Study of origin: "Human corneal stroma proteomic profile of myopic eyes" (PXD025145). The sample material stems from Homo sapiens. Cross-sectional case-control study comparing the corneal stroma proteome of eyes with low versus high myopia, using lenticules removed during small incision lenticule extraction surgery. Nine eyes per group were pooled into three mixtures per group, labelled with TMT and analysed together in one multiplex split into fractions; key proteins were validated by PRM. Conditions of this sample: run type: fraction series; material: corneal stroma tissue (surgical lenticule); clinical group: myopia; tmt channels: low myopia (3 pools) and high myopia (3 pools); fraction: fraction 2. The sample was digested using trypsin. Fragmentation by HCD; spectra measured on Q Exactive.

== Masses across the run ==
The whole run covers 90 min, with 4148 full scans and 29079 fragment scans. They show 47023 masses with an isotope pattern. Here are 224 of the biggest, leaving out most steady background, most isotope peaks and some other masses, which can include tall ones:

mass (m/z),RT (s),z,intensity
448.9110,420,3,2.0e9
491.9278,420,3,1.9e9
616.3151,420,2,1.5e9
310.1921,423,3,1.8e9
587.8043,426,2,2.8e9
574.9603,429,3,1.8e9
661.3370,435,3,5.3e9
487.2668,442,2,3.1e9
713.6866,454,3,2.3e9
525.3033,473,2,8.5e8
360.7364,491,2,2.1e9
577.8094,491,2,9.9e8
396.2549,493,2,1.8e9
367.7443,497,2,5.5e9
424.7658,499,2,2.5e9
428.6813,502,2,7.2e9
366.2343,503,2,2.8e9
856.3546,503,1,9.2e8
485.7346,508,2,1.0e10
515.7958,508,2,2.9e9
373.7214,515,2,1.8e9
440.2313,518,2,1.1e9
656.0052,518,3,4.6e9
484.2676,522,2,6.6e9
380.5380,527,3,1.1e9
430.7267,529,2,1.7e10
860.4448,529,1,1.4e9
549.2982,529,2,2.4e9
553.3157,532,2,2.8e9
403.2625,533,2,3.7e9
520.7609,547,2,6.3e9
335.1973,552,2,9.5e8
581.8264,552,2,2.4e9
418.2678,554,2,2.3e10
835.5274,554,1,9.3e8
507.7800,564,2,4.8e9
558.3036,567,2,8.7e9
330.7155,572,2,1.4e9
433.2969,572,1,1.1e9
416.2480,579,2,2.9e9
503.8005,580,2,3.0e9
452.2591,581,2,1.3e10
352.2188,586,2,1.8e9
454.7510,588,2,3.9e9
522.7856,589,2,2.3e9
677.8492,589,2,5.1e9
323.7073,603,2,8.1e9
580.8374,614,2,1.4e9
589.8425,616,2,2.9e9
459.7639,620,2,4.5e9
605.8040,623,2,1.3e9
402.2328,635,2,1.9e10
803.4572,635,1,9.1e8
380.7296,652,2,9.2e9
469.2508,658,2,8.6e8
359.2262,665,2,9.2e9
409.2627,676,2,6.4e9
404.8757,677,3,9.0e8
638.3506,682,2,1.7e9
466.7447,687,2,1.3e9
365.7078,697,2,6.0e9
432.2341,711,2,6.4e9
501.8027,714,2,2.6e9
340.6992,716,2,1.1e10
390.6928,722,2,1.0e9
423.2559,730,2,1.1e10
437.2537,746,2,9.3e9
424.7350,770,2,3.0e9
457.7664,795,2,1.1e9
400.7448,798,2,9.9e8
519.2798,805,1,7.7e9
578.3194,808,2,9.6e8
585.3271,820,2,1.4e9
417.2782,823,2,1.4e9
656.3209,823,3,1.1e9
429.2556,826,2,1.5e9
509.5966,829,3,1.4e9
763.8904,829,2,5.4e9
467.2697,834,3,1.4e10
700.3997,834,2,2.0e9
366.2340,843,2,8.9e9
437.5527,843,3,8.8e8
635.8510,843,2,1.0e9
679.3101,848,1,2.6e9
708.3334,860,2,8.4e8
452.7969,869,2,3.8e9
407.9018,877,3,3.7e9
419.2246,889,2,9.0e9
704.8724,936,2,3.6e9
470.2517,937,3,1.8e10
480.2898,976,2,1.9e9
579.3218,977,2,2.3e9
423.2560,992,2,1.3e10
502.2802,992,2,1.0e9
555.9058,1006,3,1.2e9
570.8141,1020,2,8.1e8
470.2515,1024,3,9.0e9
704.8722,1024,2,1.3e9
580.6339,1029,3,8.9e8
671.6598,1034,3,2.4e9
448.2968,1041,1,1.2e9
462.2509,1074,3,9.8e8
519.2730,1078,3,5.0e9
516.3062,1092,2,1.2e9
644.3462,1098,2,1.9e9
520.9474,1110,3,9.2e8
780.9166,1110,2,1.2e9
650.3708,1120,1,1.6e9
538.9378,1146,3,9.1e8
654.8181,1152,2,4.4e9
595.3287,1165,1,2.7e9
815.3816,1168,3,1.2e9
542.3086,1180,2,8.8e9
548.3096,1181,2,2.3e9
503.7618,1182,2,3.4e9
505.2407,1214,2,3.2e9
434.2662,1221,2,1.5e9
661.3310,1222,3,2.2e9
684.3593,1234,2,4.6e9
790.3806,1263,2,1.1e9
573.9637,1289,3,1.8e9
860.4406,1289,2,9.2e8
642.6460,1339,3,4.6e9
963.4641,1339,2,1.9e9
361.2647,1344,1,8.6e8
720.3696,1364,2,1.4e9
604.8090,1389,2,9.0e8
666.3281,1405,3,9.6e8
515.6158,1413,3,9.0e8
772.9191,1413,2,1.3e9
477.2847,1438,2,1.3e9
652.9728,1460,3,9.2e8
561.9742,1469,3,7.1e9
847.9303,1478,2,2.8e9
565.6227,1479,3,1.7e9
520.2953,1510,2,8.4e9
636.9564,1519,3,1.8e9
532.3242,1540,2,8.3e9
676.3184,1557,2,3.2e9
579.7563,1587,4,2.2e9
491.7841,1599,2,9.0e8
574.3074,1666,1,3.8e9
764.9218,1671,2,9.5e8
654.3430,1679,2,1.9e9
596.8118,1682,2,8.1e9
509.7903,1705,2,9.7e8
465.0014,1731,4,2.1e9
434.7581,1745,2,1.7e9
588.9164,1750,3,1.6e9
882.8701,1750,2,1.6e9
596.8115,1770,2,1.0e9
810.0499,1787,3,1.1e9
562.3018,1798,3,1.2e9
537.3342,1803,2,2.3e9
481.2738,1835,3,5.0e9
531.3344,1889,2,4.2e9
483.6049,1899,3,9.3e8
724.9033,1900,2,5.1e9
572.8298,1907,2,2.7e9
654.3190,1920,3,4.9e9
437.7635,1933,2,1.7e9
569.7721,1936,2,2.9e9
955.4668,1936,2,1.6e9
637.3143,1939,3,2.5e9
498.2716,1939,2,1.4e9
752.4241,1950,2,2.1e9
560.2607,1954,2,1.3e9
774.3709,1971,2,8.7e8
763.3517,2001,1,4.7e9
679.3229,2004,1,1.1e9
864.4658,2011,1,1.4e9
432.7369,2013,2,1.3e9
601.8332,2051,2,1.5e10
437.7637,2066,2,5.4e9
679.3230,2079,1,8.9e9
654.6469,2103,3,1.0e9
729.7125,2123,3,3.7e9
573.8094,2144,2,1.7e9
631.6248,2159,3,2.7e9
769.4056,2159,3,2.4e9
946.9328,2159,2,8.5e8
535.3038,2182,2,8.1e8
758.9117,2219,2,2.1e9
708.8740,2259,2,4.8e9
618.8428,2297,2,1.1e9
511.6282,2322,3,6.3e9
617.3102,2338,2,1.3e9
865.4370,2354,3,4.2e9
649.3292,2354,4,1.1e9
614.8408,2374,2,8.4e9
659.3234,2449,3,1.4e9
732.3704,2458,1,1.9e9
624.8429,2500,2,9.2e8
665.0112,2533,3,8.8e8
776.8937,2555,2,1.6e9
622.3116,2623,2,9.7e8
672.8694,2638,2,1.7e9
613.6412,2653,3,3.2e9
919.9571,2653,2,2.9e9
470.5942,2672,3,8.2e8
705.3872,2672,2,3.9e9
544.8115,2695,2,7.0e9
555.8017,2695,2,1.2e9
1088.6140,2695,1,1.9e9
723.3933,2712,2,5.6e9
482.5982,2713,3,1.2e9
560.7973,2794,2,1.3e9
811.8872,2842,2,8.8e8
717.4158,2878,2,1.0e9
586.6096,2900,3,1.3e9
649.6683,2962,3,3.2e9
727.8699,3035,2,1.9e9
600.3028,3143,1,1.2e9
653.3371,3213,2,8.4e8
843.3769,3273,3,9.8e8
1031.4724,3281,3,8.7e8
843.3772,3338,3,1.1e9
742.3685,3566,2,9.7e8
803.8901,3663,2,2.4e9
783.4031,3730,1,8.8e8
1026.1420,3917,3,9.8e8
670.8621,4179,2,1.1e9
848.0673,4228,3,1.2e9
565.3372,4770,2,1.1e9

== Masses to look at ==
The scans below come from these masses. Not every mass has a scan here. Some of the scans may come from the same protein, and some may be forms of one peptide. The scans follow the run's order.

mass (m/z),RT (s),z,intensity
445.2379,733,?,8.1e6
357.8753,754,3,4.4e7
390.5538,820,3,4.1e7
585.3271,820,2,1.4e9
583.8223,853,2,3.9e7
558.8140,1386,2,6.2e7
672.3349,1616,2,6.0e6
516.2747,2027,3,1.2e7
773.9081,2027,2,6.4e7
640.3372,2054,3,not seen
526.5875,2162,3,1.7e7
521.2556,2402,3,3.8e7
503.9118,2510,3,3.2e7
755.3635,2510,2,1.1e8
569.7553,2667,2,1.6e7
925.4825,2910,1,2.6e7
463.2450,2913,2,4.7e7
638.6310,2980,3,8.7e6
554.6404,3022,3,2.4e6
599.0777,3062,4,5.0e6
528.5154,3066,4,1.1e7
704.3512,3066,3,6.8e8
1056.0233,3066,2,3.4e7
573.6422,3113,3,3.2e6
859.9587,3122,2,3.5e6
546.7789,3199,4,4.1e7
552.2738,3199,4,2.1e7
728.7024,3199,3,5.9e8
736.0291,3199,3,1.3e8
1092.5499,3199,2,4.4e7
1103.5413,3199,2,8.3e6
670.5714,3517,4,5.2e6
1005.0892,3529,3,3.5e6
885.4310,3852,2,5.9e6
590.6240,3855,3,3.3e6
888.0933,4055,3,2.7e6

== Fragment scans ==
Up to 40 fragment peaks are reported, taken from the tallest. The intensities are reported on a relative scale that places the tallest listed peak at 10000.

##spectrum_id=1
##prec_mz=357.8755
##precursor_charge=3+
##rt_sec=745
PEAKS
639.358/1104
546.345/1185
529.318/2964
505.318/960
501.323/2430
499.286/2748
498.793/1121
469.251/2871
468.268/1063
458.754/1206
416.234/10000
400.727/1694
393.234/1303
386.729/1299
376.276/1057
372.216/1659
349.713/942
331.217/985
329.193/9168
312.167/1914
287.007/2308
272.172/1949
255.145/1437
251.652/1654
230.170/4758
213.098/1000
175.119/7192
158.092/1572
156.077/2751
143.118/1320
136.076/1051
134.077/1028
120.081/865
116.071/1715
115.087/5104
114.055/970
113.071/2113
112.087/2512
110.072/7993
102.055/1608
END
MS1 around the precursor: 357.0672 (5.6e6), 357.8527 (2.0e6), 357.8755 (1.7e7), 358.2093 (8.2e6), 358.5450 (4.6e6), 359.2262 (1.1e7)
Marked peaks:
- y(1) +R, 175.119
- y(2) +P, 272.172
- y(3) +G, 329.193
- y(5) +SL, 529.318
- y(1)-NH3, 158.092
- y(2)-NH3, 255.145
- y(3)-NH3, 312.167
- y(6)-H2O, 639.358
- R-NH3 immonium, 112.087
- whole tag, 230.170
Candidate peptides:
* [+229.1629]-QGQSLGPR (0.99)
Protein: Polyglutamylase complex subunit TTLL1 (TTLL1, O95922)

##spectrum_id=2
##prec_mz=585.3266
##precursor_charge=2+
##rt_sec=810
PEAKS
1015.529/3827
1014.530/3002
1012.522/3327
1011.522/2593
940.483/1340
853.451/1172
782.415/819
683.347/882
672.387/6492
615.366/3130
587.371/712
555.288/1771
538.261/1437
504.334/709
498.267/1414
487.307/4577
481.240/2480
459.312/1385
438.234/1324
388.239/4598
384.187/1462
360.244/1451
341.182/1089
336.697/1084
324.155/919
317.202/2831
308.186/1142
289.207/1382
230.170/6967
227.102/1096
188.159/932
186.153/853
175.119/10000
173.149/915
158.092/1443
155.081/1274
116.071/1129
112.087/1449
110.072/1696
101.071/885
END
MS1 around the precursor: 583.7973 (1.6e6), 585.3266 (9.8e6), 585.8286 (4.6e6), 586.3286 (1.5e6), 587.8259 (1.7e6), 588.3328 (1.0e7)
Marked peaks:
- y(1) +R, 175.119
- y(4) +PPE, 498.267
- y(5) +G, 555.288
- y(6) +Q, 683.347
- y(7) +V, 782.415
- y(8) +A, 853.451
- b(1) +[+229.1629]-S, 317.202
- b(2) +A, 388.239
- b(3) +V, 487.307
- b(4) +Q, 615.366
- b(5) +G, 672.387
- y(1)-NH3, 158.092
- y(3)-NH3, 384.187
- y(4)-NH3, 481.240
- y(5)-NH3, 538.261
- a(1), 289.207
- a(2), 360.244
- a(3), 459.312
- a(4), 587.371
- int. GP, 155.081
- int. PE, 227.102
- int. PPE, 324.155
- Q immonium, 101.071
- R-NH3 immonium, 112.087
- whole tag, 230.170
Candidate peptides:
* [+229.1629]-SAVQGPPER (0.99)
Protein: Immunoglobulin heavy constant alpha 1 (IGHA1, P01876) (or a close relative)

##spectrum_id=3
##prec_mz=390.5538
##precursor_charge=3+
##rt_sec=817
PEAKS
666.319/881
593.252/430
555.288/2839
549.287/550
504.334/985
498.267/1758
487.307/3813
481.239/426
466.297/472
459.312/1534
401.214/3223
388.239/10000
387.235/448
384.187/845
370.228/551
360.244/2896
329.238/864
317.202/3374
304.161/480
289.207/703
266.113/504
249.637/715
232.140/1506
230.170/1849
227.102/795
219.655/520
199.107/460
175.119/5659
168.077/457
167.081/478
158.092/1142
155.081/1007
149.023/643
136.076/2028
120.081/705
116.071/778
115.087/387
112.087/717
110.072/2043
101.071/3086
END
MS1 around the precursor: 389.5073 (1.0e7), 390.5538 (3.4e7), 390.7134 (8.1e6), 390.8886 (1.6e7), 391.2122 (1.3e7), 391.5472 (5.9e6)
Same neutral mass as scan 2, at another charge and at about the same time. Shared peaks include that scan's b(1), b(2), b(3), y(1), y(4) and y(5).
Marked peaks:
- y(1) +R, 175.119
- y(2) +E, 304.161
- y(3) +P, 401.214
- y(4) +P, 498.267
- y(4)(2+), 249.637
- y(5) +G, 555.288
- b(1) +[+229.1629]-S, 317.202
- b(2) +A, 388.239
- b(3) +V, 487.307
- y(1)-NH3, 158.092
- y(3)-NH3, 384.187
- y(4)-NH3, 481.239
- y(6)-NH3, 666.319
- b(2)-H2O, 370.228
- a(1), 289.207
- a(2), 360.244
- a(3), 459.312
- int. GP, 155.081
- int. PE-CO, 199.107
- int. PE, 227.102
- Q immonium, 101.071
- R-NH3 immonium, 112.087
- whole tag, 230.170
Candidate peptides:
* [+229.1629]-SAVQGPPER (0.99)
Protein: Immunoglobulin heavy constant alpha 1 (IGHA1, P01876) (or a close relative)

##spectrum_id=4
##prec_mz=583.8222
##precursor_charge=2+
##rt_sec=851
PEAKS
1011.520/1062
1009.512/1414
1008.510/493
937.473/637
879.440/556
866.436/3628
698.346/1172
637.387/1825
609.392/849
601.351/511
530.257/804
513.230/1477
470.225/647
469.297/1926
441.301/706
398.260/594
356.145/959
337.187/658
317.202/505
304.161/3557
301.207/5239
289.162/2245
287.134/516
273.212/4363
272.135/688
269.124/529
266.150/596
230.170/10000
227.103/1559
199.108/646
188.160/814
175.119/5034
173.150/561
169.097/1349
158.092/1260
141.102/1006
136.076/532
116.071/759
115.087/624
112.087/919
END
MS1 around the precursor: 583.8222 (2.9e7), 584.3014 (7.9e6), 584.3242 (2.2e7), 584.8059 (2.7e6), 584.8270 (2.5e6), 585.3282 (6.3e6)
Marked peaks:
- y(1) +R, 175.119
- y(2) +E, 304.161
- y(4) +PE, 530.257
- y(6) +PA, 698.346
- y(8) +PA, 866.436
- b(1) +[+229.1629]-A, 301.207
- b(2) +P, 398.260
- b(3) +A, 469.297
- b(5) +PA, 637.387
- y(1)-NH3, 158.092
- y(2)-NH3, 287.134
- y(4)-NH3, 513.230
- a(1), 273.212
- a(3), 441.301
- a(5), 609.392
- int. PA-CO, 141.102
- int. PA, 169.097
- int. PE-CO, 199.108
- int. PE, 227.103
- int. PAP, 266.150
- int. PAPA, 337.187
- int. PEE, 356.145
- R-NH3 immonium, 112.087
- whole tag, 230.170
Candidate peptides:
* [+229.1629]-APAPAPEER (0.99)
Protein: Adipocyte enhancer-binding protein 1 (AEBP1, Q8IUX7)

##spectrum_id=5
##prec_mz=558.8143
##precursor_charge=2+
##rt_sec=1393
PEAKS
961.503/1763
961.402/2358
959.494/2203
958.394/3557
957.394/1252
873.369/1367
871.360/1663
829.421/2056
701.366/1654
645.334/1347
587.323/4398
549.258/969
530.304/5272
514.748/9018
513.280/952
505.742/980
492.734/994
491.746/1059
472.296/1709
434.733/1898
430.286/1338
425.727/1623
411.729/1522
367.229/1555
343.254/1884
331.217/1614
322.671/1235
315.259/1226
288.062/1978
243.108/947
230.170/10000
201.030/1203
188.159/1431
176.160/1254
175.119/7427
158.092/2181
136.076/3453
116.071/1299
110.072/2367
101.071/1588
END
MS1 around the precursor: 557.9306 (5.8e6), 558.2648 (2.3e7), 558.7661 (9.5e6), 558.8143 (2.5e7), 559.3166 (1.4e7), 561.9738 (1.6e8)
Marked peaks:
- y(1) +R, 175.119
- y(4) +NQI, 530.304
- y(5) +D, 645.334
- b(1) +[+229.1629]-I, 343.254
- b(2) +E, 472.296
- b(3) +D, 587.323
- b(4) +N, 701.366
- b(5) +Q, 829.421
- y(1)-NH3, 158.092
- y(4)-NH3, 513.280
- a(1), 315.259
- Q immonium, 101.071
- whole tag, 230.170
Candidate peptides:
* [+229.1629]-IEDNQIR (0.99)
Protein: Adipocyte enhancer-binding protein 1 (AEBP1, Q8IUX7)

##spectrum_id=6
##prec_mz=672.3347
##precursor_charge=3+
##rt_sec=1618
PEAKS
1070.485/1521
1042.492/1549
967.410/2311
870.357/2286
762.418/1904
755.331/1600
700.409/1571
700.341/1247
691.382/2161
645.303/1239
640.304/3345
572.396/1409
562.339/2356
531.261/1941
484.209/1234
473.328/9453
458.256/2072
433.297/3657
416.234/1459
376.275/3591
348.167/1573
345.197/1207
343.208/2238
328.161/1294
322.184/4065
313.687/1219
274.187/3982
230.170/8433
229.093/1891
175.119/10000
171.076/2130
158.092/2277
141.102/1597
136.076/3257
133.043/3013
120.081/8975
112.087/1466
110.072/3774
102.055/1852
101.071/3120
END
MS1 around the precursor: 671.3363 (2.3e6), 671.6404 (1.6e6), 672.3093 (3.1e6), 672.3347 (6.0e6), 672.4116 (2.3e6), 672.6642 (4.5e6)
Marked peaks: nothing assigned
Candidate peptides: unknown

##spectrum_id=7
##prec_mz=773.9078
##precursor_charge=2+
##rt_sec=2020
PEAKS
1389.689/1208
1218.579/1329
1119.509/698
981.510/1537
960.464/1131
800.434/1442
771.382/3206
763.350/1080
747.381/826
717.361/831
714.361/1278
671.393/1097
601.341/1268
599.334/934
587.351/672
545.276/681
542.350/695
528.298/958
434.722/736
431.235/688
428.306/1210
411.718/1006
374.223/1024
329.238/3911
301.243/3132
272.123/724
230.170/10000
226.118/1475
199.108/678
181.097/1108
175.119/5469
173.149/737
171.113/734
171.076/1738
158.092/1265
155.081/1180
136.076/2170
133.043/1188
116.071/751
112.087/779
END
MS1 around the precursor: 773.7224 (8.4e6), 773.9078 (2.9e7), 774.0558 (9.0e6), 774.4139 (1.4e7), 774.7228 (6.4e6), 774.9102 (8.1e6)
Marked peaks:
- y(1) +R, 175.119
- y(5), 587.351
- y(6) +C[+57.0215], 747.381
- y(9) +NEE, 1119.509
- y(10) +V, 1218.579
- b(1) +[+229.1629]-V, 329.238
- b(2) +V, 428.306
- b(3) +N, 542.350
- b(4) +E, 671.393
- b(5) +E, 800.434
- b(6) +C[+57.0215], 960.464
- y(1)-NH3, 158.092
- a(1), 301.243
- R-NH3 immonium, 112.087
- C(cam) immonium, 133.043
- whole tag, 230.170
Candidate peptides:
* [+229.1629]-VVNEEC[+57.0215]PTITR (0.99)
Protein: Adipocyte enhancer-binding protein 1 (AEBP1, Q8IUX7)

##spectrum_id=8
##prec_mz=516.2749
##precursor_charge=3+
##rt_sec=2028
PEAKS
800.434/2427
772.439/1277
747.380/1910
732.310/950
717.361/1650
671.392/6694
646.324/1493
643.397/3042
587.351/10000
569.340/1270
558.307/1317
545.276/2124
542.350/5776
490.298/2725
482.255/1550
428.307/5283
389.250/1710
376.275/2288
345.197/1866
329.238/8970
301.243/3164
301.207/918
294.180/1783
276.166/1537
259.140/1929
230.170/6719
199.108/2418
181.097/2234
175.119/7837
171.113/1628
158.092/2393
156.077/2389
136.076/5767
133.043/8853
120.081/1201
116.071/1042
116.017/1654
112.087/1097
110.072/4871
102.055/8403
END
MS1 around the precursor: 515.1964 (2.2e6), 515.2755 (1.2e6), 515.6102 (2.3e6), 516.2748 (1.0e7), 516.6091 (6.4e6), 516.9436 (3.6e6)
Same neutral mass as scan 7, in a different charge state and at about the same time. Shared peaks include scan 7's b(1), b(2), b(3), b(4), b(5), y(1), y(5) and y(6).
Marked peaks:
- y(1) +R, 175.119
- y(2) +T, 276.166
- y(3) +I, 389.250
- y(4) +T, 490.298
- y(5) +P, 587.351
- y(5)(2+), 294.180
- y(6) +C[+57.0215], 747.380
- b(1) +[+229.1629]-V, 329.238
- b(2) +V, 428.307
- b(3) +N, 542.350
- b(4) +E, 671.392
- b(5) +E, 800.434
- y(1)-NH3, 158.092
- y(2)-NH3, 259.140
- y(5)-H2O, 569.340
- a(1), 301.243
- a(4), 643.397
- a(5), 772.439
- int. PT-CO, 171.113
- int. PT-H2O, 181.097
- int. PT, 199.108
- E immonium, 102.055
- R-NH3 immonium, 112.087
- C(cam) immonium, 133.043
- whole tag, 230.170
Candidate peptides:
* [+229.1629]-VVNEEC[+57.0215]PTITR (0.99)
Protein: Adipocyte enhancer-binding protein 1 (AEBP1, Q8IUX7)

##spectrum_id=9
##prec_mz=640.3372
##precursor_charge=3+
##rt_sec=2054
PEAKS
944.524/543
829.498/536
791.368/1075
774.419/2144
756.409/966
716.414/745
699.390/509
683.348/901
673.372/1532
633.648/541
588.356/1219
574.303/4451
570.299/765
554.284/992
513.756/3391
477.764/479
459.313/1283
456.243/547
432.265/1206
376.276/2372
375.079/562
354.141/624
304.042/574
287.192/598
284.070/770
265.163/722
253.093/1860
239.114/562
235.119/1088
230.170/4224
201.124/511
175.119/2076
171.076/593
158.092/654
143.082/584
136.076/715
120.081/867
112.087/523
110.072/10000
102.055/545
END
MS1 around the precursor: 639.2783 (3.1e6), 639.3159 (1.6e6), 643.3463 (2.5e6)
Marked peaks:
- y(1) +K[+229.1629], 376.276
- b(1) +[+229.1629]-G, 287.192
- b(4) +TAD, 574.303
- b(5) +V, 673.372
- b(6) +T, 774.419
- b(7)(2+) +H, 456.243
- b(8)(2+) +D, 513.756
- b(9)(2+) +L, 570.299
- y(2)-CH4SO, 459.313
- y(3)-CH4SO, 588.356
- y(4)-CH4SO, 716.414
- y(5)-CH4SO, 829.498
- y(6)-CH4SO, 944.524
- b(6)-H2O, 756.409
- int. VT, 201.124
- int. TH, 239.114
- int. HD, 253.093
- int. THD, 354.141
- E immonium, 102.055
- H immonium, 110.072
- whole tag, 230.170
Candidate peptides:
* [+229.1629]-GTADVTHDLQEM[+15.9949]K[+229.1629] (0.99)
Protein: Solute carrier family 2, facilitated glucose transporter member 1 (SLC2A1, P11166)

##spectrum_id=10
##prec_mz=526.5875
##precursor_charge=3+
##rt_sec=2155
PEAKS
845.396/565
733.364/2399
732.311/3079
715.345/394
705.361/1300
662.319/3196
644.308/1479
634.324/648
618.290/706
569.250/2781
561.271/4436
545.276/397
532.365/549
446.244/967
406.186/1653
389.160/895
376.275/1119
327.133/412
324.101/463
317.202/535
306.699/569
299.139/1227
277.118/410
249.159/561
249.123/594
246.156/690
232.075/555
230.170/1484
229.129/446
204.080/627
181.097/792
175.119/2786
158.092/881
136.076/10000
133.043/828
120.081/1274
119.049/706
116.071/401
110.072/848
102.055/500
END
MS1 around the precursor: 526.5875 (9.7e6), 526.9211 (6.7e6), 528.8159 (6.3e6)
Marked peaks:
- y(1) +R, 175.119
- y(2) +A, 246.156
- y(3) +C[+57.0215], 406.186
- y(4) +Y, 569.250
- y(5) +Y, 732.311
- y(6) +L, 845.396
- b(1) +[+229.1629]-S, 317.202
- b(2) +E, 446.244
- b(3) +D, 561.271
- b(4) +T, 662.319
- y(1)-NH3, 158.092
- y(2)-NH3, 229.129
- y(3)-NH3, 389.160
- b(4)-H2O, 644.308
- b(5)-H2O, 715.345
- a(4), 634.324
- int. C[+57.0215]A-CO, 204.080
- int. C[+57.0215]A, 232.075
- int. YY-CO, 299.139
- int. YC[+57.0215], 324.101
- int. YY, 327.133
- E immonium, 102.055
- C(cam) immonium, 133.043
- Y immonium, 136.076
- whole tag, 230.170
Candidate peptides:
* [+229.1629]-SEDTALYYC[+57.0215]AR (0.99)

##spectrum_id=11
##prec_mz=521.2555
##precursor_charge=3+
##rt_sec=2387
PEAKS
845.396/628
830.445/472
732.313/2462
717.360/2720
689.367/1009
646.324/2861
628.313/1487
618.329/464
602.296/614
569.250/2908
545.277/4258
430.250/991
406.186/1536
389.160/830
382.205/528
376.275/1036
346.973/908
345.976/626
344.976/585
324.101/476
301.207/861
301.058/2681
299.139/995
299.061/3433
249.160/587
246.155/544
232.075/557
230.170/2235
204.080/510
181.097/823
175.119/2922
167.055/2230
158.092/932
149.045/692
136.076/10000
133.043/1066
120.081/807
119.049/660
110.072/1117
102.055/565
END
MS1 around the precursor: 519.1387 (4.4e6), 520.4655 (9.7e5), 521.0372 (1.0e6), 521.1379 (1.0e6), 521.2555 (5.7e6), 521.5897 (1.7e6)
Marked peaks:
- y(1) +R, 175.119
- y(2) +A, 246.155
- y(3) +C[+57.0215], 406.186
- y(4) +Y, 569.250
- y(5) +Y, 732.313
- y(6) +I, 845.396
- b(1) +[+229.1629]-A, 301.207
- b(2) +E, 430.250
- b(3) +D, 545.277
- b(4) +T, 646.324
- b(5) +A, 717.360
- b(6) +I, 830.445
- y(1)-NH3, 158.092
- y(3)-NH3, 389.160
- b(4)-H2O, 628.313
- a(4), 618.329
- a(5), 689.367
- int. C[+57.0215]A-CO, 204.080
- int. C[+57.0215]A, 232.075
- int. YC[+57.0215], 324.101
- E immonium, 102.055
- C(cam) immonium, 133.043
- Y immonium, 136.076
- whole tag, 230.170
Candidate peptides:
* [+229.1629]-AEDTAIYYC[+57.0215]AR (0.99)

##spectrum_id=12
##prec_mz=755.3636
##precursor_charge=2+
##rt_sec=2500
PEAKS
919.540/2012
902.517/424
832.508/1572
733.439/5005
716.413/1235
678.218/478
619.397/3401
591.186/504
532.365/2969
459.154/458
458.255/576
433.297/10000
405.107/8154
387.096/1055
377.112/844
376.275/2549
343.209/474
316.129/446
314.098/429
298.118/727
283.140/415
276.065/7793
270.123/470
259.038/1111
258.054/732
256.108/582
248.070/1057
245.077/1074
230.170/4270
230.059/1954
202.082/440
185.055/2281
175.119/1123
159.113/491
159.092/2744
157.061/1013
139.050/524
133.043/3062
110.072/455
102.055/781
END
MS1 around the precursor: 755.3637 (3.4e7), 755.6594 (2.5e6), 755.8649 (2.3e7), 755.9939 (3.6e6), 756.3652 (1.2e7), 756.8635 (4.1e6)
Marked peaks:
- y(1) +K[+229.1629], 376.275
- y(2) +G, 433.297
- y(3) +V, 532.365
- y(4) +S, 619.397
- y(5) +N, 733.439
- y(6) +V, 832.508
- y(7) +S, 919.540
- b(2) +C[+57.0215]D, 276.065
- b(3) +E, 405.107
- b(4) +W, 591.186
- b(5) +S, 678.218
- y(5)-NH3, 716.413
- y(7)-NH3, 902.517
- b(2)-H2O, 258.054
- b(3)-H2O, 387.096
- a(1), 133.043
- a(2), 248.070
- a(3), 377.112
- int. NS, 202.082
- int. DE, 245.077
- int. EW-H2O, 298.118
- int. EW, 316.129
- E immonium, 102.055
- W immonium, 159.092
- whole tag, 230.170
Candidate peptides:
* C[+57.0215]DEWSVNSVGK[+229.1629] (0.99)
Protein: Serotransferrin (TF, P02787)

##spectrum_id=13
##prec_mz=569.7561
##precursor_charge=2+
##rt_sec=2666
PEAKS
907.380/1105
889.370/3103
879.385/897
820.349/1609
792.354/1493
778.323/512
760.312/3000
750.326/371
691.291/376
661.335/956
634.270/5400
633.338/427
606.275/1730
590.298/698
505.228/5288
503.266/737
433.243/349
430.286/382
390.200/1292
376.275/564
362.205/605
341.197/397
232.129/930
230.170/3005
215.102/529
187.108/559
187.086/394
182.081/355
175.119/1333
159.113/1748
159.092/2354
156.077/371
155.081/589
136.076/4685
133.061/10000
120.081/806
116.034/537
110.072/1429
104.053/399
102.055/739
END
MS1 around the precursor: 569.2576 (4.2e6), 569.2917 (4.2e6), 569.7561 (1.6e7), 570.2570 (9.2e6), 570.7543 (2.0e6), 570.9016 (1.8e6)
Marked peaks:
- y(1) +N, 133.061
- y(2) +V, 232.129
- b(1) +[+229.1629]-C[+57.0215], 390.200
- b(2) +D, 505.228
- b(3) +E, 634.270
- b(4) +W, 820.349
- b(5) +S, 907.380
- y(1)-NH3, 116.034
- y(2)-NH3, 215.102
- b(5)-H2O, 889.370
- a(1), 362.205
- a(3), 606.275
- a(4), 792.354
- a(5), 879.385
- int. SV-CO, 159.113
- int. SV, 187.108
- E immonium, 102.055
- W immonium, 159.092
- whole tag, 230.170
Candidate peptides:
* [+229.1629]-C[+57.0215]DEWSVN (0.99)
Protein: Serotransferrin (TF, P02787)

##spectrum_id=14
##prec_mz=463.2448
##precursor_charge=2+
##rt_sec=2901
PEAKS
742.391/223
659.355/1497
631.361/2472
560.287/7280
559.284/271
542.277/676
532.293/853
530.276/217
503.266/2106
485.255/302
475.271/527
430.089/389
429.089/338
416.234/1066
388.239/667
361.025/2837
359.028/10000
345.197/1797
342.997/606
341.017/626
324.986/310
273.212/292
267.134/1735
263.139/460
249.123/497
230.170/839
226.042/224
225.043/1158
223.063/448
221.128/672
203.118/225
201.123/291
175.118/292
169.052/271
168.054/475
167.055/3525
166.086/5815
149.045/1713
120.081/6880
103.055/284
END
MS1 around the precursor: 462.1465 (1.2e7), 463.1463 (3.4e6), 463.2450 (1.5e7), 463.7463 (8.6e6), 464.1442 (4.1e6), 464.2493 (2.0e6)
Marked peaks:
- y(1) +F, 166.086
- y(2) +T, 267.134
- b(1) +[+229.1629]-D, 345.197
- b(2) +A, 416.234
- b(3) +S, 503.266
- b(4) +G, 560.287
- b(5) +V, 659.355
- y(2)-H2O, 249.123
- b(3)-H2O, 485.255
- b(4)-H2O, 542.277
- b(6)-H2O, 742.391
- a(2), 388.239
- a(3), 475.271
- a(4), 532.293
- a(5), 631.361
- int. VT, 201.123
- F immonium, 120.081
- whole tag, 230.170
Candidate peptides:
* [+229.1629]-DASGVTF (0.99)
Protein: Immunoglobulin heavy constant alpha 1 (IGHA1, P01876)

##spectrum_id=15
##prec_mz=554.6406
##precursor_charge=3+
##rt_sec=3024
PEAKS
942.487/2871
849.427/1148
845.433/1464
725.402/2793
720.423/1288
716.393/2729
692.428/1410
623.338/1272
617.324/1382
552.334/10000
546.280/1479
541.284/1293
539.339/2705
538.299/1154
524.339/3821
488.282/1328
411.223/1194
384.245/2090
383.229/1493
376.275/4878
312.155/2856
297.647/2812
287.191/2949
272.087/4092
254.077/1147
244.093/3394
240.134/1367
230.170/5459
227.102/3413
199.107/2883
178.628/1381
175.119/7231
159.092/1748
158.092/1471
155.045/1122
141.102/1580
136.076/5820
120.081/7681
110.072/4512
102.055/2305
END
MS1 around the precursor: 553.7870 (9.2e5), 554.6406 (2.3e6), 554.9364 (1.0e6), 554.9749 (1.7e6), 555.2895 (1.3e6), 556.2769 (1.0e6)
Marked peaks:
- y(1) +R, 175.119
- y(4) +ELA, 488.282
- y(5) +E, 617.324
- y(6) +V, 716.393
- y(7) +E, 845.433
- y(8) +P, 942.487
- b(1) +[+229.1629]-G, 287.191
- b(2) +P, 384.245
- b(4) +PA, 552.334
- b(6) +PA, 720.423
- y(1)-NH3, 158.092
- a(4), 524.339
- a(6), 692.428
- int. APA, 240.134
- E immonium, 102.055
- whole tag, 230.170
Candidate peptides:
* [+229.1629]-GPPAPAPEVEELAR (0.99)
Protein: Nestin (NES, P48681)

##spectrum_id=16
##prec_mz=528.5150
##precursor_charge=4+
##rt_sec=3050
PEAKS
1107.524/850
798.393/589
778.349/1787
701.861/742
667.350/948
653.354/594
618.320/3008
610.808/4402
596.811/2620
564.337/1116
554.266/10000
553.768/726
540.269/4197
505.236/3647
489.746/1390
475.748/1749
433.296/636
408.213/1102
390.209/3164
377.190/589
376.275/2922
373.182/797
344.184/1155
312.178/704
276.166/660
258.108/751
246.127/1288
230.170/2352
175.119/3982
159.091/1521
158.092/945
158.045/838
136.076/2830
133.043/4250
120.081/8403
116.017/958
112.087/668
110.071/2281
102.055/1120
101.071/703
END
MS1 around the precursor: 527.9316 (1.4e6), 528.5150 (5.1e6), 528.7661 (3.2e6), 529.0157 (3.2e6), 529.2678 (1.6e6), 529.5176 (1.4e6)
Marked peaks:
- y(1) +R, 175.119
- y(2) +T, 276.166
- y(3) +N, 390.209
- y(4) +D, 505.236
- y(5) +L, 618.320
- y(6) +C[+57.0215], 778.349
- b(4)(2+), 344.184
- b(5)(2+) +Q, 408.213
- b(6)(2+) +Y, 489.746
- b(7) +E, 1107.524
- b(7)(2+), 554.266
- b(8)(2+) +L, 610.808
- b(9)(2+) +L, 667.350
- y(1)-NH3, 158.092
- y(3)-NH3, 373.182
- b(5)-NH3, 798.393
- Q immonium, 101.071
- E immonium, 102.055
- R-NH3 immonium, 112.087
- C(cam) immonium, 133.043
- Y immonium, 136.076
- whole tag, 230.170
Candidate peptides:
* [+229.1629]-ADRDQYELLC[+57.0215]LDNTR (0.99)
Protein: Serotransferrin (TF, P02787)

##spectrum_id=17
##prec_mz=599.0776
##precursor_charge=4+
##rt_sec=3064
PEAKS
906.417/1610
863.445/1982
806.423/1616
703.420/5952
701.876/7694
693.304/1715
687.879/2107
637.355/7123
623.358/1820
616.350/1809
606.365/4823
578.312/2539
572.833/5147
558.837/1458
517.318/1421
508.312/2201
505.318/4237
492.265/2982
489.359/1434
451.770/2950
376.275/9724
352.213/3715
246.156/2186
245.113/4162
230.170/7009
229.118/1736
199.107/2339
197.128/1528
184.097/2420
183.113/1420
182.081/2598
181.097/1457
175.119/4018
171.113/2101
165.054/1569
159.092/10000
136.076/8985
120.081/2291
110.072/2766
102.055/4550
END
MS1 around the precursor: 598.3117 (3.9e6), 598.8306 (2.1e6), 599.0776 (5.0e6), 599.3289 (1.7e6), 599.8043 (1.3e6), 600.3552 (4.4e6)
Marked peaks:
- y(1) +K[+229.1629], 376.275
- y(2) +E, 505.318
- y(3) +T, 606.365
- y(4) +P, 703.420
- y(4)(2+), 352.213
- b(4)(2+), 451.770
- b(5)(2+) +L, 508.312
- b(6)(2+) +E, 572.833
- b(7)(2+) +E, 637.355
- b(8)(2+) +E, 701.876
- int. TP-CO, 171.113
- int. TP-H2O, 181.097
- int. TP, 199.107
- E immonium, 102.055
- W immonium, 159.092
- whole tag, 230.170
Candidate peptides:
* [+229.1629]-K[+229.1629]GEELEEEWTPTEK[+229.1629] picked at isotope +1 (0.99)
Protein: Adipocyte enhancer-binding protein 1 (AEBP1, Q8IUX7)

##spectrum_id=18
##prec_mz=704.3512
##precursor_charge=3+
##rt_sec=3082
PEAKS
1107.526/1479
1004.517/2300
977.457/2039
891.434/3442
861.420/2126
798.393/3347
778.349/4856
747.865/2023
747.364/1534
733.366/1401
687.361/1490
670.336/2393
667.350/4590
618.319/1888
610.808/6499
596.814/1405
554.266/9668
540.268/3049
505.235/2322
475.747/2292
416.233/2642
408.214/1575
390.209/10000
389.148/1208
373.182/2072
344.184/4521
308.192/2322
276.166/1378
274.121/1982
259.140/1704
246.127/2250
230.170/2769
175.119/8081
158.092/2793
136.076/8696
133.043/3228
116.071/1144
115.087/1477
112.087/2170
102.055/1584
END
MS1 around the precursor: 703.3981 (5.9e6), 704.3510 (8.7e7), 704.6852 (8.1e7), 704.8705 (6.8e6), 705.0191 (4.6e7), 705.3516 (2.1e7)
Same neutral mass as scan 16, at another charge. Shared peaks include that scan's b(8)(2+), b(9)(2+), y(1), y(2), y(3), y(4), y(5) and y(6).
Marked peaks:
- y(1) +R, 175.119
- y(2) +T, 276.166
- y(3) +N, 390.209
- y(4) +D, 505.235
- y(5) +L, 618.319
- y(6) +C[+57.0215], 778.349
- y(7) +L, 891.434
- y(8) +L, 1004.517
- b(2) +[+229.1629]-AD, 416.233
- b(4) +RD, 687.361
- b(4)(2+), 344.184
- b(5)(2+) +Q, 408.214
- b(7) +YE, 1107.526
- b(7)(2+), 554.266
- b(8)(2+) +L, 610.808
- b(9)(2+) +L, 667.350
- b(10)(2+) +C[+57.0215], 747.364
- b(12)(2+) +LD, 861.420
- y(1)-NH3, 158.092
- y(2)-NH3, 259.140
- y(3)-NH3, 373.182
- b(4)-NH3, 670.336
- b(5)-NH3, 798.393
- int. LC[+57.0215]-CO, 246.127
- int. LC[+57.0215], 274.121
- int. C[+57.0215]LD, 389.148
- E immonium, 102.055
- R-NH3 immonium, 112.087
- C(cam) immonium, 133.043
- Y immonium, 136.076
- whole tag, 230.170
- b(10)(2+) M+1, 747.865
Candidate peptides:
* [+229.1629]-ADRDQYELLC[+57.0215]LDNTR (0.99)
Protein: Serotransferrin (TF, P02787)

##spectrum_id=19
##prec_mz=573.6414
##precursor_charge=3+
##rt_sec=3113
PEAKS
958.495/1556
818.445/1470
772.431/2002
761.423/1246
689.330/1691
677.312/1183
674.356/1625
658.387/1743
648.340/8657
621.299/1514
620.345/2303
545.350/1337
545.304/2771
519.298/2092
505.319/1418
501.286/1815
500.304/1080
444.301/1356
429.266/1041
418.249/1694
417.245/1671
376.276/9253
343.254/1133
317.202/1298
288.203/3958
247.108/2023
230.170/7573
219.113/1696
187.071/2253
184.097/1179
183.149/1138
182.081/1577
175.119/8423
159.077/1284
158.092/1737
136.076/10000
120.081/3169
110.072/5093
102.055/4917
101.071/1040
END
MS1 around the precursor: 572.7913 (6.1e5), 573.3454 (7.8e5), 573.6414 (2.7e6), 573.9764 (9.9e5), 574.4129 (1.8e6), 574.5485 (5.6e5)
Marked peaks:
- y(1) +R, 175.119
- y(2) +L, 288.203
- y(3) +E, 417.245
- y(4) +Q, 545.304
- y(5) +L, 658.387
- y(6) +N, 772.431
- y(8) +GE, 958.495
- b(1) +[+229.1629]-S, 317.202
- b(2) +T, 418.249
- b(3) +T, 519.298
- b(4) +E, 648.340
- b(5) +L, 761.423
- b(6) +G, 818.445
- y(1)-NH3, 158.092
- b(3)-H2O, 501.286
- a(4), 620.345
- Q immonium, 101.071
- E immonium, 102.055
- whole tag, 230.170
Candidate peptides:
* [+229.1629]-STTELGENLQELR (0.99)
Protein: Utrophin (UTRN, P46939)

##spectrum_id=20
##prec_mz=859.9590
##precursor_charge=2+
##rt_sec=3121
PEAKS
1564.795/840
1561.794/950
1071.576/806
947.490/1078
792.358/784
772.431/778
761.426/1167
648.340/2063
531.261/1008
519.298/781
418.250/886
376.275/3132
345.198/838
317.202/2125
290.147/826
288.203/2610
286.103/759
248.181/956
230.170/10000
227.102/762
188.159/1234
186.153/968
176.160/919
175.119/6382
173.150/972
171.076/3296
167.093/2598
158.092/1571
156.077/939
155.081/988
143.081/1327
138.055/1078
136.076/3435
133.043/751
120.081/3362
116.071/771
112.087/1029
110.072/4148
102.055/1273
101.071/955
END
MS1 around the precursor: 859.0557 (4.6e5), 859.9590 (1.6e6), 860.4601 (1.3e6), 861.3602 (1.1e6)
Same neutral mass as scan 19, in a different charge state and at about the same time. Shared peaks include scan 19's b(1), b(2), b(3), b(4), b(5), y(1), y(2) and y(6).
Marked peaks:
- y(1) +R, 175.119
- y(2) +L, 288.203
- y(6), 772.431
- y(9) +LGE, 1071.576
- b(1) +[+229.1629]-S, 317.202
- b(2) +T, 418.250
- b(3) +T, 519.298
- b(4) +E, 648.340
- b(5) +L, 761.426
- b(7) +GE, 947.490
- y(1)-NH3, 158.092
- Q immonium, 101.071
- E immonium, 102.055
- R-NH3 immonium, 112.087
- whole tag, 230.170
Candidate peptides:
* [+229.1629]-STTELGENLQELR (0.99)
Protein: Utrophin (UTRN, P46939)

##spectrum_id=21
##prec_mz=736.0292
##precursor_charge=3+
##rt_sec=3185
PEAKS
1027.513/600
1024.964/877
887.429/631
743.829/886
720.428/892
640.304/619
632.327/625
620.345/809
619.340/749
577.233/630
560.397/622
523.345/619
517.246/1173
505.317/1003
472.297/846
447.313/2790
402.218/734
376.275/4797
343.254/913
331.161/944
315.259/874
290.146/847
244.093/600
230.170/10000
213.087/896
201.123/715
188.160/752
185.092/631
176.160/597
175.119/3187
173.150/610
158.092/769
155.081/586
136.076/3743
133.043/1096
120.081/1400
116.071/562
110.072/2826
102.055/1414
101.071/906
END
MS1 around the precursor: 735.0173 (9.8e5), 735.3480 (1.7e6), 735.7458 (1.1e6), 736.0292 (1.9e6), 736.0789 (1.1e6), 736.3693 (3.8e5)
Marked peaks:
- y(1) +K[+229.1629], 376.275
- y(2) +A, 447.313
- y(3) +I, 560.397
- y(4) +C[+57.0215], 720.428
- b(1) +[+229.1629]-I, 343.254
- b(2) +E, 472.297
- b(3) +C[+57.0215], 632.327
- a(1), 315.259
- E immonium, 102.055
- C(cam) immonium, 133.043
- whole tag, 230.170
Candidate peptides:
* [+229.1629]-IEC[+57.0215]VSAETTEDC[+57.0215]IAK[+229.1629], carrying a sodium ion in place of a proton (+21.982 Da) at an undetermined site (0.90)
Protein: Serotransferrin (TF, P02787)

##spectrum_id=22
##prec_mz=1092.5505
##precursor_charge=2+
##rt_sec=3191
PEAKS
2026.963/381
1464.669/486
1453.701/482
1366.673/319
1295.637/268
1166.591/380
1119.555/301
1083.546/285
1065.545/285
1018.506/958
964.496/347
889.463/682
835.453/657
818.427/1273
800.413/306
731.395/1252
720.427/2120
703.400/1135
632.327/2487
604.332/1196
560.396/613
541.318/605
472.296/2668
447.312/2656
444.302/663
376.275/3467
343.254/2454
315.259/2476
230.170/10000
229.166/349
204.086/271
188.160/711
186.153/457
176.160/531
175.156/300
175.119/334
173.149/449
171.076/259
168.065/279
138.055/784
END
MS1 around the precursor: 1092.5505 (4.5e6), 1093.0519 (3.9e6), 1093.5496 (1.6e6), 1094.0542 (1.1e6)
Relative to scan 21, this peptide measures about 21.98 Da lighter. Shared peaks include that scan's b(1), b(2), b(3), y(1), y(2), y(3) and y(4).
Marked peaks:
- y(1) +K[+229.1629], 376.275
- y(2) +A, 447.312
- y(3) +I, 560.396
- y(4) +C[+57.0215], 720.427
- y(5) +D, 835.453
- y(6) +E, 964.496
- y(7) +T, 1065.545
- y(8) +T, 1166.591
- y(9) +E, 1295.637
- y(10) +A, 1366.673
- y(11) +S, 1453.701
- b(1) +[+229.1629]-I, 343.254
- b(2) +E, 472.296
- b(3) +C[+57.0215], 632.327
- b(4) +V, 731.395
- b(5) +S, 818.427
- b(6) +A, 889.463
- b(7) +E, 1018.506
- b(8) +T, 1119.555
- b(11) +TED, 1464.669
- y(4)-NH3, 703.400
- b(5)-H2O, 800.413
- a(1), 315.259
- a(2), 444.302
- a(3), 604.332
- precursor-H2O(2+), 1083.546
- whole tag, 230.170
Candidate peptides:
* [+229.1629]-IEC[+57.0215]VSAETTEDC[+57.0215]IAK[+229.1629] (0.99)
Protein: Serotransferrin (TF, P02787)

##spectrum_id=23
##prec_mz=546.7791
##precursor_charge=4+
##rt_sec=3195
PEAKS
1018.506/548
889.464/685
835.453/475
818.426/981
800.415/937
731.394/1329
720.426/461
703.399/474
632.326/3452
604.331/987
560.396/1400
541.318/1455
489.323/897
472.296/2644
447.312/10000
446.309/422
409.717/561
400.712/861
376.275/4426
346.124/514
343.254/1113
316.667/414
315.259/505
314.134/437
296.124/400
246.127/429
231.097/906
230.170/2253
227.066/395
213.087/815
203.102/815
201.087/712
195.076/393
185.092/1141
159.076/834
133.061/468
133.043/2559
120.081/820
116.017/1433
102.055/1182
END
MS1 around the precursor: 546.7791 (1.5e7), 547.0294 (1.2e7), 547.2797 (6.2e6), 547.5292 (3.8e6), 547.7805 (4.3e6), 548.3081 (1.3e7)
Same neutral mass as scan 22, at another charge and at about the same time. Recurring here: that scan's b(5), b(6), b(7), y(1), y(2), y(3), y(4) and y(5).
Marked peaks:
- y(1) +K[+229.1629], 376.275
- y(2) +A, 447.312
- y(3) +I, 560.396
- y(4) +C[+57.0215], 720.426
- y(5) +D, 835.453
- b(1) +[+229.1629]-I, 343.254
- b(2) +E, 472.296
- b(3) +C[+57.0215], 632.326
- b(4) +V, 731.394
- b(5) +S, 818.426
- b(6) +A, 889.464
- b(7) +E, 1018.506
- y(4)-NH3, 703.399
- y(5)-NH3(2+), 409.717
- b(5)-H2O, 800.415
- a(1), 315.259
- a(3), 604.331
- int. SA, 159.076
- int. TT-H2O, 185.092
- int. AE, 201.087
- int. TT, 203.102
- int. ET-H2O, 213.087
- int. ET, 231.097
- int. TED, 346.124
- E immonium, 102.055
- C(cam) immonium, 133.043
- whole tag, 230.170
Candidate peptides:
* [+229.1629]-IEC[+57.0215]VSAETTEDC[+57.0215]IAK[+229.1629] (0.99)
Protein: Serotransferrin (TF, P02787)

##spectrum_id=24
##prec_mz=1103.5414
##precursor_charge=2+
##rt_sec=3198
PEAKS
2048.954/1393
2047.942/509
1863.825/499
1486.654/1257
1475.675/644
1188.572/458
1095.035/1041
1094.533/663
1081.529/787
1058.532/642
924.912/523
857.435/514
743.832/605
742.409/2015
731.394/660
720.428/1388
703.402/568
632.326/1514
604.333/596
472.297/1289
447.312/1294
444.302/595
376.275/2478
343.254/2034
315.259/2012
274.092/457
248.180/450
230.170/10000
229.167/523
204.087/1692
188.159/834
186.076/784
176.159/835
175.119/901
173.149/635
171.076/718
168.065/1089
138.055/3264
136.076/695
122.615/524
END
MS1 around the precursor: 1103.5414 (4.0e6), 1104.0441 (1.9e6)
Same neutral mass as scan 21, at another charge and at about the same time. Shared peaks include scan 21's b(1), b(2), b(3), y(1), y(2) and y(4).
Marked peaks:
- y(1) +K[+229.1629], 376.275
- y(2) +A, 447.312
- y(4) +C[+57.0215]I, 720.428
- y(5) +D[+21.9819], 857.435
- y(8) +TTE, 1188.572
- y(11) +SAE, 1475.675
- y(14) +EC[+57.0215]V, 1863.825
- b(1) +[+229.1629]-I, 343.254
- b(2) +E, 472.297
- b(3) +C[+57.0215], 632.326
- b(4) +V, 731.394
- b(11), 1486.654
- y(4)-NH3, 703.402
- a(1), 315.259
- a(2), 444.302
- a(3), 604.333
- precursor-H2O(2+), 1094.533
- precursor-NH3(2+), 1095.035
- whole tag, 230.170
Candidate peptides:
* [+229.1629]-IEC[+57.0215]VSAETTEDC[+57.0215]IAK[+229.1629] plus a sodium ion in place of a proton (+21.982 Da), site not determined (0.90)
Protein: Serotransferrin (TF, P02787)

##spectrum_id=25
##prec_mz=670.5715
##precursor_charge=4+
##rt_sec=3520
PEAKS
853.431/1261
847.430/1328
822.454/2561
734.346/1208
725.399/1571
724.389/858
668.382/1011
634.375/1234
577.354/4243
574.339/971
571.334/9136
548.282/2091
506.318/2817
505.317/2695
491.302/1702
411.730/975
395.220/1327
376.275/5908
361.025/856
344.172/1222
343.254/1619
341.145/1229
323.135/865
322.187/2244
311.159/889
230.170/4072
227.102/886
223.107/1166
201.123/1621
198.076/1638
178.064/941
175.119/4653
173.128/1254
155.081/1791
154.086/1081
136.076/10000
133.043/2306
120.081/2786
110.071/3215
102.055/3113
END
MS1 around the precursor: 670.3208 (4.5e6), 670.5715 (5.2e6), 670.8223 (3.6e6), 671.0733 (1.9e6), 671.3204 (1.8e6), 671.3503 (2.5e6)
Marked peaks:
- y(1) +R, 175.119
- y(2) +F, 322.187
- y(4) +PE, 548.282
- y(6) +GE, 734.346
- y(7) +L, 847.430
- b(1) +[+229.1629]-I, 343.254
- b(2) +Y, 506.318
- b(3) +A, 577.354
- b(4) +M[+15.9949], 724.389
- b(5) +E, 853.431
- int. PG, 155.081
- int. IS-CO, 173.128
- int. IS, 201.123
- int. EP, 227.102
- E immonium, 102.055
- H immonium, 110.071
- F immonium, 120.081
- Y immonium, 136.076
- whole tag, 230.170
Candidate peptides:
* [+229.1629]-IYAM[+15.9949]EISDNPGEHELGEPEFR picked at isotope +1 (0.98)
Protein: Adipocyte enhancer-binding protein 1 (AEBP1, Q8IUX7)

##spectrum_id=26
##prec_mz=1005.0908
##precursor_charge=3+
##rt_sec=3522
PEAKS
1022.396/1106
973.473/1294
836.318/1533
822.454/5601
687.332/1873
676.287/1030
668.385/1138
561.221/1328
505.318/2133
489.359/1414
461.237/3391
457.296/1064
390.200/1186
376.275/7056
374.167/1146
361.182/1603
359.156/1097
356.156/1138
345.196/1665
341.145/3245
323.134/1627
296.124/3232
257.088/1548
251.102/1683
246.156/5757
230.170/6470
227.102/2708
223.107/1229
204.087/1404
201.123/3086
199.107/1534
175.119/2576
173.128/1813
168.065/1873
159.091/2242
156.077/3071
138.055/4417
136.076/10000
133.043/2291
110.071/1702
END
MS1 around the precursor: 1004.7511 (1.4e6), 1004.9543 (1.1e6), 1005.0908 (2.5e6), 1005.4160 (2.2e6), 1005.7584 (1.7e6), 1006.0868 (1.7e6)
Marked peaks:
- y(1) +R, 175.119
- y(2) +A, 246.156
- y(3) +D, 361.182
- y(6) +AED, 676.287
- y(7) +C[+57.0215], 836.318
- y(8) +W, 1022.396
- b(2) +[+229.1629]-LN, 457.296
- int. GATE, 359.156
- C(cam) immonium, 133.043
- Y immonium, 136.076
- W immonium, 159.091
- whole tag, 230.170
Candidate peptides:
* [+229.1629]-LNM[+15.9949]QTGATEDDYYDGAWC[+57.0215]AEDDAR picked at isotope +1 (0.90)
Protein: Adipocyte enhancer-binding protein 1 (AEBP1, Q8IUX7)

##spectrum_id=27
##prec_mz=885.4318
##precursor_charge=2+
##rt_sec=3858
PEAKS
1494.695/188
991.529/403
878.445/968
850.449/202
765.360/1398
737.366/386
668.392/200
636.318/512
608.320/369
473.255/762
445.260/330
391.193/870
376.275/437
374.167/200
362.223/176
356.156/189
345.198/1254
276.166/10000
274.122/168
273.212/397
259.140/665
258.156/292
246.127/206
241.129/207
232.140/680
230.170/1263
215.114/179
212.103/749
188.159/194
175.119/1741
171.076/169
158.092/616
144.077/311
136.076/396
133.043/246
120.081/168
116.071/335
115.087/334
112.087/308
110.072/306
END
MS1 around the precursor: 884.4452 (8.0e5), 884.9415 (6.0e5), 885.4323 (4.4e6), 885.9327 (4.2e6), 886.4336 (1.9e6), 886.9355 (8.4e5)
Marked peaks:
- y(1) +R, 175.119
- y(2) +T, 276.166
- y(3) +N[+0.9840], 391.193
- b(1) +[+229.1629]-D, 345.198
- b(2) +Q, 473.255
- b(3) +Y, 636.318
- b(4) +E, 765.360
- b(5) +L, 878.445
- b(6) +L, 991.529
- b(10), 1494.695
- y(1)-NH3, 158.092
- y(2)-H2O, 258.156
- y(2)-NH3, 259.140
- y(3)-NH3, 374.167
- a(2), 445.260
- a(3), 608.320
- a(4), 737.366
- a(5), 850.449
- int. LC[+57.0215]-CO, 246.127
- int. LC[+57.0215], 274.122
- R-NH3 immonium, 112.087
- C(cam) immonium, 133.043
- Y immonium, 136.076
- whole tag, 230.170
Candidate peptides:
* [+229.1629]-DQYELLC[+57.0215]LDN[+0.9840]TR (0.99)
Protein: Serotransferrin (TF, P02787)

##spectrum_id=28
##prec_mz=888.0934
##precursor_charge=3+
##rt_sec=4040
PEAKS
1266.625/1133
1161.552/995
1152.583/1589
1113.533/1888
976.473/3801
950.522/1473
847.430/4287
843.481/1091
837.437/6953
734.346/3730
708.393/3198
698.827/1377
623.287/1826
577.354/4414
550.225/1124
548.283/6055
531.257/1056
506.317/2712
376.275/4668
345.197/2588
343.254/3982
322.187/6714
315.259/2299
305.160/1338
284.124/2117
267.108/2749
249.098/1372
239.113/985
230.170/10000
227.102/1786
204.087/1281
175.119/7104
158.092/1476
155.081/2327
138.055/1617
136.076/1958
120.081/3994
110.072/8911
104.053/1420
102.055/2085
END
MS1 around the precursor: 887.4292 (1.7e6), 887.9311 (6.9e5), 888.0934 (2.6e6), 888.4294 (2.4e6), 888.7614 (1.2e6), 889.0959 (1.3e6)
Marked peaks:
- y(1) +R, 175.119
- y(2) +F, 322.187
- y(4) +PE, 548.283
- y(6) +GE, 734.346
- y(7) +L, 847.430
- y(8) +E, 976.473
- y(9) +H, 1113.533
- y(12)(2+) +PGE, 698.827
- b(1) +[+229.1629]-I, 343.254
- b(2) +Y, 506.317
- b(3) +A, 577.354
- b(4) +M, 708.393
- b(5) +E, 837.437
- b(6) +I, 950.522
- b(8) +SD, 1152.583
- b(9) +N, 1266.625
- y(1)-NH3, 158.092
- y(2)-NH3, 305.160
- y(4)-NH3, 531.257
- a(1), 315.259
- int. PG, 155.081
- int. EP, 227.102
- int. EH-CO, 239.113
- int. EH-H2O, 249.098
- int. EH, 267.108
- int. PGE, 284.124
- int. PGEHE, 550.225
- E immonium, 102.055
- M immonium, 104.053
- H immonium, 110.072
- F immonium, 120.081
- Y immonium, 136.076
- whole tag, 230.170
Candidate peptides:
* [+229.1629]-IYAMEISDNPGEHELGEPEFR (0.99)
Protein: Adipocyte enhancer-binding protein 1 (AEBP1, Q8IUX7)

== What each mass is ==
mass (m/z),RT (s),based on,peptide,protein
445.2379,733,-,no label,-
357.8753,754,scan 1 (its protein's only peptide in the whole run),[+229.1629]-QGQSLGPR,TTLL1 (rests on one peptide)
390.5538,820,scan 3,[+229.1629]-SAVQGPPER,IGHA1 (or a close relative)
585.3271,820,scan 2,[+229.1629]-SAVQGPPER,IGHA1 (or a close relative)
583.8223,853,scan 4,[+229.1629]-APAPAPEER,AEBP1
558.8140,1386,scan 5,[+229.1629]-IEDNQIR,AEBP1
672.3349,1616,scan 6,no label,-
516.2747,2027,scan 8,[+229.1629]-VVNEEC[+57.0215]PTITR,AEBP1
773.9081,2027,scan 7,[+229.1629]-VVNEEC[+57.0215]PTITR,AEBP1
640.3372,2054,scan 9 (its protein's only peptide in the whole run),[+229.1629]-GTADVTHDLQEM[+15.9949]K[+229.1629],SLC2A1 (rests on one peptide)
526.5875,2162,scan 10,[+229.1629]-SEDTALYYC[+57.0215]AR,-
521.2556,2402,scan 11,[+229.1629]-AEDTAIYYC[+57.0215]AR,-
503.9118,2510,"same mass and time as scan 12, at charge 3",C[+57.0215]DEWSVNSVGK[+229.1629],TF
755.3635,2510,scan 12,C[+57.0215]DEWSVNSVGK[+229.1629],TF
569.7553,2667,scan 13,[+229.1629]-C[+57.0215]DEWSVN,TF
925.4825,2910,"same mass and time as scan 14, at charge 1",[+229.1629]-DASGVTF,IGHA1
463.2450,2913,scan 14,[+229.1629]-DASGVTF,IGHA1
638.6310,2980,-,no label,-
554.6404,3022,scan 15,[+229.1629]-GPPAPAPEVEELAR,NES
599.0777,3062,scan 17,[+229.1629]-K[+229.1629]GEELEEEWTPTEK[+229.1629] picked at isotope +1,AEBP1
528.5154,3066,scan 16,[+229.1629]-ADRDQYELLC[+57.0215]LDNTR,TF
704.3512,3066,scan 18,[+229.1629]-ADRDQYELLC[+57.0215]LDNTR,TF
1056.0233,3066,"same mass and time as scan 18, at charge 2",[+229.1629]-ADRDQYELLC[+57.0215]LDNTR,TF
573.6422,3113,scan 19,[+229.1629]-STTELGENLQELR,UTRN
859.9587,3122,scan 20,[+229.1629]-STTELGENLQELR,UTRN
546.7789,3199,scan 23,[+229.1629]-IEC[+57.0215]VSAETTEDC[+57.0215]IAK[+229.1629],TF
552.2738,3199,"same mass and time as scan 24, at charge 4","[+229.1629]-IEC[+57.0215]VSAETTEDC[+57.0215]IAK[+229.1629] plus a sodium ion in place of a proton (+21.982 Da), site not determined",TF
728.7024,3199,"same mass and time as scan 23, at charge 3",[+229.1629]-IEC[+57.0215]VSAETTEDC[+57.0215]IAK[+229.1629],TF
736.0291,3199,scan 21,"[+229.1629]-IEC[+57.0215]VSAETTEDC[+57.0215]IAK[+229.1629] plus a sodium ion in place of a proton (+21.982 Da), site not determined",TF
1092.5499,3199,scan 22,[+229.1629]-IEC[+57.0215]VSAETTEDC[+57.0215]IAK[+229.1629],TF
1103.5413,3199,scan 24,"[+229.1629]-IEC[+57.0215]VSAETTEDC[+57.0215]IAK[+229.1629] plus a sodium ion in place of a proton (+21.982 Da), site not determined",TF
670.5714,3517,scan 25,[+229.1629]-IYAM[+15.9949]EISDNPGEHELGEPEFR picked at isotope +1,AEBP1
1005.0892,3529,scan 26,[+229.1629]-LNM[+15.9949]QTGATEDDYYDGAWC[+57.0215]AEDDAR picked at isotope +1,AEBP1
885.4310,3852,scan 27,[+229.1629]-DQYELLC[+57.0215]LDN[+0.9840]TR,TF
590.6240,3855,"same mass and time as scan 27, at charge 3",[+229.1629]-DQYELLC[+57.0215]LDN[+0.9840]TR,TF
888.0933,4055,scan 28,[+229.1629]-IYAMEISDNPGEHELGEPEFR,AEBP1

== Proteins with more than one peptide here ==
- Scans 2, 3 and 14: 2 peptides of Immunoglobulin heavy constant alpha 1 (IGHA1, P01876). These scans cover residues 154-160 and 169-177 of its 398 residues. 1 of the peptides could also come from a close relative.
- Scans 4, 5, 7, 8, 17, 25, 26 and 28: 6 peptides of Adipocyte enhancer-binding protein 1 (AEBP1, Q8IUX7). These scans cover residues 278-286, 369-382, 395-401, 417-440, 576-586 and 599-619 of its 1158 residues.
- Scans 12, 13, 16, 18, 21, 22, 23, 24 and 27: 5 peptides of Serotransferrin (TF, P02787). These scans cover residues 237-251 and 374-399 of its 698 residues.